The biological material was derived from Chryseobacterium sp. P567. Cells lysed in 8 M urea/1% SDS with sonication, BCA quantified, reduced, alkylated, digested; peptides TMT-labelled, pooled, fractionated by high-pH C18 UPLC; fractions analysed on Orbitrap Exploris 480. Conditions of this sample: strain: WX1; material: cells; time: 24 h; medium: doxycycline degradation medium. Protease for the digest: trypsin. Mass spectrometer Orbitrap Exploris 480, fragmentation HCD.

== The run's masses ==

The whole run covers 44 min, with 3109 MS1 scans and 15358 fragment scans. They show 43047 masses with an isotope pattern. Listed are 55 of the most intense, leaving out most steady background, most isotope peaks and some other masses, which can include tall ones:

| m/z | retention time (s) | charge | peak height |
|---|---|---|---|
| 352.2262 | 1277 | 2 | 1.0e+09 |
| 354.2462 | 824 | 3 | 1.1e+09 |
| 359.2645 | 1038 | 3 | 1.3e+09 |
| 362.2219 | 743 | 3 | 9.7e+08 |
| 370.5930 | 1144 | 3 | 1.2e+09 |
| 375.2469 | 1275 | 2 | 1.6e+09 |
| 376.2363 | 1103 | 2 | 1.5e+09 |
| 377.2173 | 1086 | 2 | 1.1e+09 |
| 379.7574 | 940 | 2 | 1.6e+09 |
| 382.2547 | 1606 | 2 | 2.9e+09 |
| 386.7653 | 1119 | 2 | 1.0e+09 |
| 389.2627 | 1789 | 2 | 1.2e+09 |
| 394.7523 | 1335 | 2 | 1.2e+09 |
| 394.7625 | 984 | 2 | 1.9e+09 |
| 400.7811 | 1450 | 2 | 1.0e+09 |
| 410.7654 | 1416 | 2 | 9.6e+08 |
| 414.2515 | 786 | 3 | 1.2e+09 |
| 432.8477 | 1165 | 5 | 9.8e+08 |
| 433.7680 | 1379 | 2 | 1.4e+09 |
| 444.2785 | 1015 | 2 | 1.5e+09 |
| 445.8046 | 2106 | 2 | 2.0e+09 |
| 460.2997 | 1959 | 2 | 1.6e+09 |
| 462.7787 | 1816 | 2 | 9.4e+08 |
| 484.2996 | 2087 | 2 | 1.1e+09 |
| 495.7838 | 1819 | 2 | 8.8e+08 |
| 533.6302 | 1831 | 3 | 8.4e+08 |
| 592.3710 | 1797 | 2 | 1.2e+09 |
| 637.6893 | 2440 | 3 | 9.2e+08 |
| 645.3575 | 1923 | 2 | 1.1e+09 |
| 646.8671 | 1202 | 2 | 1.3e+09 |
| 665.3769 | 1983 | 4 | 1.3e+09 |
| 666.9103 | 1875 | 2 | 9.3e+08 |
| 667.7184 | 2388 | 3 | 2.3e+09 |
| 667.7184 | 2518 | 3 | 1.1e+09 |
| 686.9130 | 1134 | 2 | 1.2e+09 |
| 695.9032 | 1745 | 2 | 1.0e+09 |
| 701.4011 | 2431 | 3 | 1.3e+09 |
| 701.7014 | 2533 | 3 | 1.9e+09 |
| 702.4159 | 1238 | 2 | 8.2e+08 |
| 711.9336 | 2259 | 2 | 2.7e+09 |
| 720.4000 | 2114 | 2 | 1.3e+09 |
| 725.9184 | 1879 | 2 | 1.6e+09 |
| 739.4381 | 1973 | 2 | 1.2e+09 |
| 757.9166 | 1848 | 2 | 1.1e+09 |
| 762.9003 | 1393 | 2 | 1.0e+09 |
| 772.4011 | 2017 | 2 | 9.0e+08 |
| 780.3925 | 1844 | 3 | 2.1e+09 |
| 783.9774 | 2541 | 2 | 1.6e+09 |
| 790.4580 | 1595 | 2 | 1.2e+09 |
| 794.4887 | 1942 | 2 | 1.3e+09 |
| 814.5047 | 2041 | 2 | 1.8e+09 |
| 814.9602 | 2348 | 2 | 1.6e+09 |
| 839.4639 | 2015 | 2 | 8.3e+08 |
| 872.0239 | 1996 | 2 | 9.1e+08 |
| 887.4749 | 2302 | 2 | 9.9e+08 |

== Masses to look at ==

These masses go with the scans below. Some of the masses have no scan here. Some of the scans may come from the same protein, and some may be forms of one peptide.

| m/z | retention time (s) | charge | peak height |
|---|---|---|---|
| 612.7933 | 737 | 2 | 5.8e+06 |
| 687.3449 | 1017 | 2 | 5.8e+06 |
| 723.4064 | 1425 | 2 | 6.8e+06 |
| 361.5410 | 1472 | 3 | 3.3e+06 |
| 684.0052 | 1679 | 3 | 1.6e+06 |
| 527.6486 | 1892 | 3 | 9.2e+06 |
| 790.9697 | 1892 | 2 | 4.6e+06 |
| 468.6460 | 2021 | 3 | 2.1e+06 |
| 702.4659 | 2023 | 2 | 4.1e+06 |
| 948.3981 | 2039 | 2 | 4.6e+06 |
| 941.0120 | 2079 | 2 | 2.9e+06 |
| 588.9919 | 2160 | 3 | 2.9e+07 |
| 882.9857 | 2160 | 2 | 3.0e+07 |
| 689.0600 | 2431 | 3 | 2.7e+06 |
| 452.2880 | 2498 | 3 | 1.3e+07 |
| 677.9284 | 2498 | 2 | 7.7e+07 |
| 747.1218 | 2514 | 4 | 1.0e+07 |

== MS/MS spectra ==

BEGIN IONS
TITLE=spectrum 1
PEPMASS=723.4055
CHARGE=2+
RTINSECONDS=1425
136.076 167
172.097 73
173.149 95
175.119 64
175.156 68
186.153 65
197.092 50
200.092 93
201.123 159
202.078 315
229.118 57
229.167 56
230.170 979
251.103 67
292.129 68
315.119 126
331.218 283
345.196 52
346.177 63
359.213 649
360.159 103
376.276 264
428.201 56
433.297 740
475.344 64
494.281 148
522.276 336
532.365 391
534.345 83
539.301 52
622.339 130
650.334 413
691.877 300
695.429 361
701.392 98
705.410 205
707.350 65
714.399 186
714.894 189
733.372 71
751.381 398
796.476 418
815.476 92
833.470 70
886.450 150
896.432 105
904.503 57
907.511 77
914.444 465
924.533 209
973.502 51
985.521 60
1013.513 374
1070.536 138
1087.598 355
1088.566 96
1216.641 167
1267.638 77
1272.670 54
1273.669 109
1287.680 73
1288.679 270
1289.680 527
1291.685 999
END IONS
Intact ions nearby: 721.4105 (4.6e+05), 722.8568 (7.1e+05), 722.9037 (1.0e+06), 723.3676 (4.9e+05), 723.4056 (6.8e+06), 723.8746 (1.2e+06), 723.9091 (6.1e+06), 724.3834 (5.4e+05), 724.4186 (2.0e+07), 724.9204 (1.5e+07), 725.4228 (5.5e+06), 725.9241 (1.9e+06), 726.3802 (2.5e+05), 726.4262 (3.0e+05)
Peak assignments:
y1 +K(tmt) 376.276
y2 +G 433.297
y3 +V 532.365
y4 +Y 695.429
y5 +T 796.476
y6 +Q 924.533
y7 +Y 1087.598
b1 +(tmt)-E 359.213
b2 +Y 522.276
b3 +Q 650.334
b4 +T 751.381
b5 +Y 914.444
b6 +V 1013.513
b7 +G 1070.536
y6-NH3 907.511
b4-H2O 733.372
b5-H2O 896.432
a1 331.218
a2 494.281
a3 622.339
a5 886.450
a6 985.521
prec-H2O++ 714.399
prec-NH3++ 714.894
internal YQ 292.129
immonium Y 136.076
intact tag 230.170
Hits:
1. (tmt)-EYQTYVGK(tmt)	0.99
Source protein: M13 family peptidase (EU348_16575, A0A411DQS2, Chryseobacterium indologenes)

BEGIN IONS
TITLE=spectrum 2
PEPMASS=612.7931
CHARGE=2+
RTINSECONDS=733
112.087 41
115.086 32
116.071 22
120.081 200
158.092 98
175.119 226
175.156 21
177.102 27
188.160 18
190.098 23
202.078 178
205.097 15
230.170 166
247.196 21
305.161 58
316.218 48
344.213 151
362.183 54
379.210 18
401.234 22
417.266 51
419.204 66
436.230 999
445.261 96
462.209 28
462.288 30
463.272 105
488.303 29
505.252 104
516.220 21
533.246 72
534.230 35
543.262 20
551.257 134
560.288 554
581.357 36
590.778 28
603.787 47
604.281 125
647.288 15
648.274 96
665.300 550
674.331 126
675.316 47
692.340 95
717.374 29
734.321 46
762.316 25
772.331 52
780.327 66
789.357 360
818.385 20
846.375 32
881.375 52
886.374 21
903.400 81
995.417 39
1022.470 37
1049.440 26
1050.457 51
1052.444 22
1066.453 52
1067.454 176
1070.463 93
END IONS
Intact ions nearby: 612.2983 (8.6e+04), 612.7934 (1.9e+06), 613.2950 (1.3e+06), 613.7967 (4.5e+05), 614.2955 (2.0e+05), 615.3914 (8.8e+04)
Peak assignments:
y1 +R 175.119
y3 +GF 379.210
y4 +G 436.230
y5 +N(deam) 551.257
y6 +N 665.300
y7 +N(deam) 780.327
y8 +T 881.375
b1 +(tmt)-N 344.213
b2 +T 445.261
b3 +N(deam) 560.288
b4 +N 674.331
b5 +N(deam) 789.357
b6 +G 846.375
b7 +G 903.400
y1-NH3 158.092
y2-NH3 305.161
y3-NH3 362.183
y4-NH3 419.204
y5-NH3 534.230
y6-NH3 648.274
b3-NH3 543.262
b5-NH3 772.331
b7-NH3 886.374
a1 316.218
a2 417.266
a6 818.385
prec-H2O++ 603.787
prec-NH3++ 604.281
internal GF-CO 177.102
internal GF 205.097
immonium R-NH3 112.087
immonium F 120.081
intact tag 230.170
Hits:
1. (tmt)-NTN(deam)NN(deam)GGFR	0.99
Source protein: Prolyl-tRNA synthetase (EU348_08325, A0A411DLE5, Chryseobacterium indologenes)

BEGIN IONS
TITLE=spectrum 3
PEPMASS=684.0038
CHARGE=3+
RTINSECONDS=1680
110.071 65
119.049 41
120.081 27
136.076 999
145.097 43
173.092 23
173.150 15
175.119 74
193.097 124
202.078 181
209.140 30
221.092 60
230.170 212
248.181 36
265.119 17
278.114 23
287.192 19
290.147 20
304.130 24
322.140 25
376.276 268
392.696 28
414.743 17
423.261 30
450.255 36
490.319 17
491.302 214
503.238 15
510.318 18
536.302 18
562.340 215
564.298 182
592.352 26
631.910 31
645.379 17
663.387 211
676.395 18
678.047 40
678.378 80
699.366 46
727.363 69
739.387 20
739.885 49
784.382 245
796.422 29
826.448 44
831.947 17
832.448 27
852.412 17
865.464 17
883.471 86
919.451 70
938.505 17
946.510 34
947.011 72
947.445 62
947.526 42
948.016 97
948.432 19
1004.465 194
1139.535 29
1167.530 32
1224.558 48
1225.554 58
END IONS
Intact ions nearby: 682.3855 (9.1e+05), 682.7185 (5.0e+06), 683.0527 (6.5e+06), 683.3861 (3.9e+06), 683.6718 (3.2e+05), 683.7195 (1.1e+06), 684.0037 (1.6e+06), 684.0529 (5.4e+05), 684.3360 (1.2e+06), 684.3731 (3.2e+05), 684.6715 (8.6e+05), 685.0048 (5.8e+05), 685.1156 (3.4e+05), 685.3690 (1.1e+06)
Peak assignments:
y1 +K(tmt) 376.276
y2 +D 491.302
y3 +A 562.340
y4 +T 663.387
y5 +Y 826.448
y6 +G 883.471
b1 +(tmt)-G 287.192
b2 +Y 450.255
b3 +N 564.298
b4 +Y 727.363
b5 +G 784.382
b6 +Y 947.445
b7 +G 1004.465
b8 +Y 1167.530
b9 +G 1224.558
y4-H2O 645.379
y6-H2O 865.464
a3 536.302
a4 699.366
a6 919.451
a8 1139.535
internal TA-CO 145.097
internal TA 173.092
internal YG-CO 193.097
internal YG 221.092
internal YT 265.119
internal YN 278.114
internal GYT-H2O 304.130
internal GYT 322.140
immonium Y 136.076
intact tag 230.170
b9 isotope 1225.554
Hits:
1. (tmt)-GYNYGYGYGYTADK(tmt)	0.99
Source protein: non-specific protein-tyrosine kinase (EU348_16755, A0A411DQV5, Chryseobacterium indologenes)

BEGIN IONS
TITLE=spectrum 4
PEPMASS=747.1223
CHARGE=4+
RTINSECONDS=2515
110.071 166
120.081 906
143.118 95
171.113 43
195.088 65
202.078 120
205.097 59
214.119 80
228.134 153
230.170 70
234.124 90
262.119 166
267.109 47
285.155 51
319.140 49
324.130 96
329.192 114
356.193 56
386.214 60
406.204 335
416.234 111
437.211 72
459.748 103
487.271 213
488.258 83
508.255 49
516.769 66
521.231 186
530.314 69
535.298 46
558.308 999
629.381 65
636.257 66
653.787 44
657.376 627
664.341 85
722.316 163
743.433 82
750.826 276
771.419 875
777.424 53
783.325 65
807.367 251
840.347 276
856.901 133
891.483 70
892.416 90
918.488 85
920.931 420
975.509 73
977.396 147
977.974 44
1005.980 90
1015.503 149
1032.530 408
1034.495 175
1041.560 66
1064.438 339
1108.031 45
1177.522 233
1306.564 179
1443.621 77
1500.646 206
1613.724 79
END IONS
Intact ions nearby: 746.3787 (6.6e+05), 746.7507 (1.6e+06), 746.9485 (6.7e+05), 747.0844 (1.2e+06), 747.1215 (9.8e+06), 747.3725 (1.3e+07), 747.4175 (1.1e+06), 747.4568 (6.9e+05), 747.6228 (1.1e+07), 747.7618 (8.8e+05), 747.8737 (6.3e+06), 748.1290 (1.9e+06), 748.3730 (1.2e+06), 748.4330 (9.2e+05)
Peak assignments:
y4 406.204
y5 +D 521.231
y6 +D 636.257
y7 +F 783.325
y8 +G 840.347
y10 +SH 1064.438
y11 +I 1177.522
y12 +E 1306.564
y12++ 653.787
y13 +H 1443.621
y13++ 722.316
y14 +G 1500.646
y14++ 750.826
y15 +I 1613.724
y15++ 807.367
y16++ +V 856.901
y17++ +A 892.416
y18++ +G 920.931
y20++ +GI 1005.980
y21++ +G 1034.495
y22++ +F 1108.031
b2 +(tmt)-AD 416.234
b3 +A 487.271
b4 +A 558.308
b5 +V 657.376
b6 +N 771.419
b7 +F 918.488
b8 +G 975.509
b9 +G 1032.530
b9-NH3 1015.503
a4 530.314
a5 629.381
internal AV-CO 143.118
internal AV 171.113
internal GH 195.088
internal FG 205.097
internal VN 214.119
internal GGI 228.134
internal NF-CO 234.124
internal NF 262.119
internal HE 267.109
internal AVN 285.155
internal NFG 319.140
internal GHE 324.130
internal AAVN 356.193
internal IGHE 437.211
immonium H 110.071
immonium F 120.081
intact tag 230.170
Hits:
1. (tmt)-ADAAVNFGGIGAVIGHEISHGFDDSGSR	0.99
Source protein: M13 family peptidase (EU348_16575, A0A411DQS2, Chryseobacterium indologenes)

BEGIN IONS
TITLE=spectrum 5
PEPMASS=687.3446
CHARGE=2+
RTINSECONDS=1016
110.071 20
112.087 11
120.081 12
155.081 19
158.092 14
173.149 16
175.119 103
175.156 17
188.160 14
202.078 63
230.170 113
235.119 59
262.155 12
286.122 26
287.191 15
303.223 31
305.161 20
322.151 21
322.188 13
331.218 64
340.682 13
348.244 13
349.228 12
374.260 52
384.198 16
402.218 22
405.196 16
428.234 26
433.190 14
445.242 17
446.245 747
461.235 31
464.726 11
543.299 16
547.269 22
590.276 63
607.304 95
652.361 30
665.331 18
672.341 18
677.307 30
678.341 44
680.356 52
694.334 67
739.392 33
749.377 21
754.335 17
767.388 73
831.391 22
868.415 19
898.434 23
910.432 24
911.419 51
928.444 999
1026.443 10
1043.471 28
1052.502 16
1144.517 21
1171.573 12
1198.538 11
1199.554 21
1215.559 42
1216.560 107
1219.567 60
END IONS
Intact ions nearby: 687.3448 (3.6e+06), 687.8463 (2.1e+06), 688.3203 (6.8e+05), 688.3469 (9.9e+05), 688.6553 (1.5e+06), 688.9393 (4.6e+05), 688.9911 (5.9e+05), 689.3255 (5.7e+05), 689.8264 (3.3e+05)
Peak assignments:
y1 +R 175.119
y2 +F 322.188
y5 +PGM 607.304
y6 +S 694.334
y7 +H 831.391
y8 +P 928.444
y8++ 464.726
y9 +D 1043.471
b1 +(tmt)-T 331.218
b2 +D 446.245
b3 +P 543.299
b4 +H 680.356
b5 +S 767.388
b5++ 384.198
b7++ +PG 461.235
b8 +M 1052.502
y1-NH3 158.092
y2-NH3 305.161
y5-NH3 590.276
y6-NH3 677.307
y8-H2O 910.432
y8-NH3 911.419
y9-NH3 1026.443
b2-H2O 428.234
b5-H2O 749.377
a1 303.223
a4 652.361
a5 739.392
prec-H2O++ 678.341
internal PG 155.081
internal PH 235.119
internal PGM 286.122
internal PHS 322.151
internal PGMF 433.190
immonium H 110.071
immonium R-NH3 112.087
immonium F 120.081
intact tag 230.170
Hits:
1. (tmt)-TDPHSPGMFR	0.99
Source protein: M13 family peptidase (EU348_16575, A0A411DQS2, Chryseobacterium indologenes)

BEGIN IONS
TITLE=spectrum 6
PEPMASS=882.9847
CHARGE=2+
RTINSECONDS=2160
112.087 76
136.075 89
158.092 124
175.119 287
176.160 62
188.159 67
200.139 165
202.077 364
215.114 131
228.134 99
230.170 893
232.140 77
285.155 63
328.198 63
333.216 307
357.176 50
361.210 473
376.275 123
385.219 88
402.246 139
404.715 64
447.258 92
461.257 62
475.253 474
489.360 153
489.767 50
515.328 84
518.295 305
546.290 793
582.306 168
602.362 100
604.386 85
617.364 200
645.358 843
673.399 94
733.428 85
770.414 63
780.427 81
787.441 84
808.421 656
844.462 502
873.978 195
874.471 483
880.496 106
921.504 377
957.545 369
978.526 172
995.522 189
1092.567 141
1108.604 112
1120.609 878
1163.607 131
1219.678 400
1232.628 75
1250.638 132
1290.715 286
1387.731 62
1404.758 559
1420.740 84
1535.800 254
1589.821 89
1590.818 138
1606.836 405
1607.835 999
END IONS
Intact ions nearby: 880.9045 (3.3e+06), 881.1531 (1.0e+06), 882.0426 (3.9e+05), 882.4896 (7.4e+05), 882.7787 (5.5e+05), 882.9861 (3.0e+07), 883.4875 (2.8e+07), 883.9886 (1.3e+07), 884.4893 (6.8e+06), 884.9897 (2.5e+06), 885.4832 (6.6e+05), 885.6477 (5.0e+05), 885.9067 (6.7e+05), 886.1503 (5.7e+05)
Peak assignments:
y1 +R 175.119
y2 +G 232.140
y4 +GL 402.246
y5 +L 515.328
b1 +(tmt)-M 361.210
b2 +N 475.253
b3 +A 546.290
b4 +V 645.358
b5 +Y 808.421
b6 +L 921.504
b7 +G 978.526
y1-NH3 158.092
y2-NH3 215.114
y3-NH3 328.198
y4-NH3 385.219
a1 333.216
a2 447.258
a3 518.295
a4 617.364
a5 780.427
internal LGG 228.134
internal NAV 285.155
immonium R-NH3 112.087
immonium Y 136.075
intact tag 230.170
Hits:
1. (tmt)-MNAVYLGGPDLGLGR at M+3	0.99
Source protein: M13 family peptidase (EU348_16575, A0A411DQS2, Chryseobacterium indologenes)

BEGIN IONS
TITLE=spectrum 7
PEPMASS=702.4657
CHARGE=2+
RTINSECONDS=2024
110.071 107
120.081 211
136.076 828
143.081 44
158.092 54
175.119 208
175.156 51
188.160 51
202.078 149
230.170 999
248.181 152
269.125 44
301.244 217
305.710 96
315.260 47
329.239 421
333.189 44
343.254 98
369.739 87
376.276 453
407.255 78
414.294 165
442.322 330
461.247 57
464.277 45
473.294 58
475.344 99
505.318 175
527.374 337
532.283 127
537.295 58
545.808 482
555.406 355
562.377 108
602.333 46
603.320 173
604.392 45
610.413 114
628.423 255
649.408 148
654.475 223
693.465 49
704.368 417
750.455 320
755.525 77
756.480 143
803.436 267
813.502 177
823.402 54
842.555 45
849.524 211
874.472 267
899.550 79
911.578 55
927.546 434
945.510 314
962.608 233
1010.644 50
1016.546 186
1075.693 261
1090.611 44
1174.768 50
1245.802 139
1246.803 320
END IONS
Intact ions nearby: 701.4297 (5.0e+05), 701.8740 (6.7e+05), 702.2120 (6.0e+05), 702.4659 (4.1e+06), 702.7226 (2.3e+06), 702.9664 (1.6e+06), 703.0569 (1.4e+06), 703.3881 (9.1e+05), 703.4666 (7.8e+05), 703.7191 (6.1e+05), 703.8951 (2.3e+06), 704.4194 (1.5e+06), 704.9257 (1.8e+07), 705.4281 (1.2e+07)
Peak assignments:
y1 +K(tmt) 376.276
y2 +V 475.344
y3 +S 562.377
y4 +S 649.408
y5 +T 750.455
y6 +V 849.524
y7 +L 962.608
y8 +I 1075.693
b1 +(tmt)-V 329.239
b2 +I 442.322
b3 +L 555.406
b4 +V 654.475
b5 +T 755.525
b6 +S 842.555
y7-NH3++ 473.294
b7-H2O 911.578
b8-H2O 1010.644
a1 301.244
prec-H2O++ 693.465
intact tag 230.170
Hits:
1. (tmt)-VILVTSSVK(tmt)	0.99
Source protein: non-specific protein-tyrosine kinase (EU348_16755, A0A411DQV5, Chryseobacterium indologenes)

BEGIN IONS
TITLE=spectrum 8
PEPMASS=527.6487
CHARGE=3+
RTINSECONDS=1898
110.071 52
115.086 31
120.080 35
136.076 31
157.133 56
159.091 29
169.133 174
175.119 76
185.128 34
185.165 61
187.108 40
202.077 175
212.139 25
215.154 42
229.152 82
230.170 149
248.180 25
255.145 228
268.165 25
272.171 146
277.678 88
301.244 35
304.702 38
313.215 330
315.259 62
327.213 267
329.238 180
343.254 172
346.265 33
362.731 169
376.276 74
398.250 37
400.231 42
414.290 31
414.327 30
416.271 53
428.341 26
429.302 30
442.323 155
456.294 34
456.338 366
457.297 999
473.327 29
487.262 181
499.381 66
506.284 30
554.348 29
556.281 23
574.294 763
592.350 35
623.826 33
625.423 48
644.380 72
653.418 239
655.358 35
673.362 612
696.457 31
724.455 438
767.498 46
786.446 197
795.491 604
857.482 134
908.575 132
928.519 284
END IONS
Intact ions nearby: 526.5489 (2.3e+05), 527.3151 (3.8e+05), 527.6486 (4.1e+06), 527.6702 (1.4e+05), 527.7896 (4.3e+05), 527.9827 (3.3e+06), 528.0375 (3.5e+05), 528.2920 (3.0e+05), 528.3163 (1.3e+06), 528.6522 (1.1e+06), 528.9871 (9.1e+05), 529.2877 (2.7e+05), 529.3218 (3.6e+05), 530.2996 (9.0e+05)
Peak assignments:
y1 +R 175.119
y2 +P 272.171
y3 +Q 400.231
y4 +S 487.262
y5 +S 574.294
y6 +V 673.362
y7 +L 786.446
y8 +A 857.482
y9 +A 928.519
b1 +(tmt)-V 329.238
b2 +Q 457.297
b3 +P 554.348
b4 +V 653.418
b5 +A 724.455
b6 +A 795.491
b7 +L 908.575
y2-NH3 255.145
y5-H2O 556.281
y6-H2O 655.358
a1 301.244
a2 429.302
a4 625.423
a5 696.457
a6 767.498
internal AL-CO 157.133
internal AL 185.128
internal VS 187.108
internal PVA 268.165
intact tag 230.170
Hits:
1. (tmt)-VQPVAALVSSQPR	0.99
Source protein: T9SS type B sorting domain-containing protein (EU348_08515, A0A411DLG8, Chryseobacterium indologenes)

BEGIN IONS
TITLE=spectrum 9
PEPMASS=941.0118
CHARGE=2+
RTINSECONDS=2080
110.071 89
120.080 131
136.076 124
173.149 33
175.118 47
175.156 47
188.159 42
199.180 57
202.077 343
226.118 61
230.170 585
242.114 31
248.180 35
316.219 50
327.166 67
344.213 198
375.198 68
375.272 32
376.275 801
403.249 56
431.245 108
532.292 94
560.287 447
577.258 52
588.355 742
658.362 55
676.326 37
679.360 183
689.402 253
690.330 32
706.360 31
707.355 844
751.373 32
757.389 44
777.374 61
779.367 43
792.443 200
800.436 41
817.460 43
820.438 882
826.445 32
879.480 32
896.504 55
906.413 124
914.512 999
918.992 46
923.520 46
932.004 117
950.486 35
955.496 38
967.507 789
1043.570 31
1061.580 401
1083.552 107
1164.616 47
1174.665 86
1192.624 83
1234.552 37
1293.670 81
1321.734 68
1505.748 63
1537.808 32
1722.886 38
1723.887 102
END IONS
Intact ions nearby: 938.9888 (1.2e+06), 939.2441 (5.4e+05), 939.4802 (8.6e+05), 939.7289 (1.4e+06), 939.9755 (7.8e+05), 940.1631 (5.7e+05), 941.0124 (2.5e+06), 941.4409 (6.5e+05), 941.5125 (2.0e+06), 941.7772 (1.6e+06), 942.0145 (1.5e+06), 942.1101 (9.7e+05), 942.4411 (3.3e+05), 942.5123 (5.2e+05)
Peak assignments:
y1 +K(tmt) 376.275
y3 +PD 588.355
y4 +T 689.402
y5 +Q 817.460
y6 +P 914.512
y7 +F 1061.580
y8 +I 1174.665
y9 +F 1321.734
y11 +SE 1537.808
b1 +(tmt)-N 344.213
b2 +S 431.245
b3 +E 560.287
b4 +F 707.355
b5 +I 820.438
b6 +F 967.507
b8 +PQ 1192.624
b9 +T 1293.670
b11 +PD 1505.748
y5-NH3 800.436
y6-H2O 896.504
y7-H2O 1043.570
b4-NH3 690.330
b6-NH3 950.486
a1 316.219
a2 403.249
a3 532.292
a4 679.360
a5 792.443
a8 1164.616
prec-H2O++ 932.004
internal PQ 226.118
internal PQT 327.166
immonium F 120.080
intact tag 230.170
Hits:
1. (tmt)-NSEFIFPQTPDK(tmt)	0.99
Source protein: Uncharacterized protein (EU348_21050, A0A411DT24, Chryseobacterium indologenes)

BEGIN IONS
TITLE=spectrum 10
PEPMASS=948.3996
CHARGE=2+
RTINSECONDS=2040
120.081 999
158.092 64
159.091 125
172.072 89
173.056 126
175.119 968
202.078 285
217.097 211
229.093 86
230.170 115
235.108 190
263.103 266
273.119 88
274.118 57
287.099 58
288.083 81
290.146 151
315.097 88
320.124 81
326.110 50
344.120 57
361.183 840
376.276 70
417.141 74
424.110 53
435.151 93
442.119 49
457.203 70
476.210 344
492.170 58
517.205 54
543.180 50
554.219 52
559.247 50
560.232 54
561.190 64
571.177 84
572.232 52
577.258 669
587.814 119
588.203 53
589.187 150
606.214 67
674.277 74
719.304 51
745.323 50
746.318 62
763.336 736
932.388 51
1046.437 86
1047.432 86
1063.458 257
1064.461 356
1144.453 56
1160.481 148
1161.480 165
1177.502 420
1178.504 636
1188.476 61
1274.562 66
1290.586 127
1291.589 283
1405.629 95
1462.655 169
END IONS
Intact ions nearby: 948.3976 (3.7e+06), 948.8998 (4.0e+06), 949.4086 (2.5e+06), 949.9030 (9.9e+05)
Peak assignments:
y1 +R 175.119
y2 +D 290.146
y3 +A 361.183
y4 +D 476.210
y5 +T 577.258
y6 +W 763.336
y8 +NW 1063.458
y9 +N 1177.502
y10 +L 1290.586
b2 +FD 263.103
b3 +G 320.124
b4 +D 435.151
b5 +G 492.170
b6 +N 606.214
b7 +L 719.304
y1-NH3 158.092
y2-NH3 273.119
y5-H2O 559.247
y5-NH3 560.232
y6-H2O 745.323
y7-NH3 932.388
y8-NH3 1046.437
y9-NH3 1160.481
b4-H2O 417.141
b6-H2O 588.203
b6-NH3 589.187
a2 235.108
internal GN 172.072
internal DG 173.056
internal NN 229.093
internal DGN 287.099
internal DGD 288.083
internal GDGN 344.120
immonium F 120.081
immonium W 159.091
y8-NH3 isotope 1047.432
y9-NH3 isotope 1161.480
Hits:
1. FDGDGNLNNWWTDADR	0.99
Source protein: M13 family peptidase (EU348_16575, A0A411DQS2, Chryseobacterium indologenes)

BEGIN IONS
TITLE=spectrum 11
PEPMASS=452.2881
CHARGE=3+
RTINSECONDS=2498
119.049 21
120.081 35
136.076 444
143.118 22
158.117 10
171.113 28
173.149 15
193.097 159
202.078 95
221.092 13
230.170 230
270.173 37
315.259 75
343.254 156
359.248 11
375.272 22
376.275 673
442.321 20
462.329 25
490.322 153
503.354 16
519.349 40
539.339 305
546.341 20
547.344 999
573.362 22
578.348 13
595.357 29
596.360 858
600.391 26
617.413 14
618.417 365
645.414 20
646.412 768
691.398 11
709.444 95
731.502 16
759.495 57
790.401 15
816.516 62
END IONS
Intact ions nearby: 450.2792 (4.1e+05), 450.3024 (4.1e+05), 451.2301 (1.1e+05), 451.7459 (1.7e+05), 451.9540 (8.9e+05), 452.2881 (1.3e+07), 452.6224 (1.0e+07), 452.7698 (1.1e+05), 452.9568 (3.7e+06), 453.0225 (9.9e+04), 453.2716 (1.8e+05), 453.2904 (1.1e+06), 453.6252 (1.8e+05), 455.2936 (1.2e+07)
Peak assignments:
y1 +K(tmt) 376.275
y2 +Y 539.339
y2++ 270.173
y3 +G 596.360
y4 +L 709.444
b1 +(tmt)-L 343.254
b2 +F 490.322
b3 +G 547.344
b4 +V 646.412
b5 +L 759.495
b6 +G 816.516
y1-NH3 359.248
y3-H2O 578.348
a1 315.259
a2 462.329
a3 519.349
a4 618.417
a5 731.502
internal LG-CO 143.118
internal LG 171.113
internal GY-CO 193.097
internal GY 221.092
immonium F 120.081
immonium Y 136.076
intact tag 230.170
Hits:
1. (tmt)-LFGVLGYK(tmt)	0.98
Source protein: M13 family peptidase (EU348_16575, A0A411DQS2, Chryseobacterium indologenes)

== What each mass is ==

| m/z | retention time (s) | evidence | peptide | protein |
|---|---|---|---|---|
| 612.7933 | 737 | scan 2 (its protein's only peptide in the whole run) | (tmt)-NTN(deam)NN(deam)GGFR | Prolyl-tRNA synthetase (A0A411DLE5) (rests on one peptide) |
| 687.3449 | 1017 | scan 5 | (tmt)-TDPHSPGMFR | M13 family peptidase (A0A411DQS2) |
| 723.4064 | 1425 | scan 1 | (tmt)-EYQTYVGK(tmt) | M13 family peptidase (A0A411DQS2) |
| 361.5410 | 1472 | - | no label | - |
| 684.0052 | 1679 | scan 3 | (tmt)-GYNYGYGYGYTADK(tmt) | non-specific protein-tyrosine kinase (A0A411DQV5) |
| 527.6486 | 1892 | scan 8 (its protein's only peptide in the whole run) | (tmt)-VQPVAALVSSQPR | T9SS type B sorting domain-containing protein (A0A411DLG8) (rests on one peptide) |
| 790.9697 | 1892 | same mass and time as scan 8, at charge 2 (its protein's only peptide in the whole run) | (tmt)-VQPVAALVSSQPR | T9SS type B sorting domain-containing protein (A0A411DLG8) (rests on one peptide) |
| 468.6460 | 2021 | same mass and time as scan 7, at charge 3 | (tmt)-VILVTSSVK(tmt) | non-specific protein-tyrosine kinase (A0A411DQV5) |
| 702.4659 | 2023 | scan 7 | (tmt)-VILVTSSVK(tmt) | non-specific protein-tyrosine kinase (A0A411DQV5) |
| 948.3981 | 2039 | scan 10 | FDGDGNLNNWWTDADR | M13 family peptidase (A0A411DQS2) |
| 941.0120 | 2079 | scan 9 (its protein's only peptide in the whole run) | (tmt)-NSEFIFPQTPDK(tmt) | Uncharacterized protein (A0A411DT24) (rests on one peptide) |
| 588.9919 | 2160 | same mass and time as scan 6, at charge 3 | (tmt)-MNAVYLGGPDLGLGR at M+3 | M13 family peptidase (A0A411DQS2) |
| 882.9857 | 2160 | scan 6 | (tmt)-MNAVYLGGPDLGLGR at M+3 | M13 family peptidase (A0A411DQS2) |
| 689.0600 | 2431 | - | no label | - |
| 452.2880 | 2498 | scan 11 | (tmt)-LFGVLGYK(tmt) | M13 family peptidase (A0A411DQS2) |
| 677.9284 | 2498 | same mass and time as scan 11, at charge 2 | (tmt)-LFGVLGYK(tmt) | M13 family peptidase (A0A411DQS2) |
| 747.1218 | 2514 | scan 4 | (tmt)-ADAAVNFGGIGAVIGHEISHGFDDSGSR | M13 family peptidase (A0A411DQS2) |

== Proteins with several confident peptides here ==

- Scans 1, 4, 5, 6, 10 and 11: 6 peptides of M13 family peptidase (EU348_16575, A0A411DQS2, Chryseobacterium indologenes). These scans cover residues 188-202, 218-233, 519-562 and 655-664 of its 698 residues.
- Scans 3 and 7: 2 peptides of non-specific protein-tyrosine kinase (EU348_16755, A0A411DQV5, Chryseobacterium indologenes). These scans cover residues 574-582 and 757-770 of its 781 residues.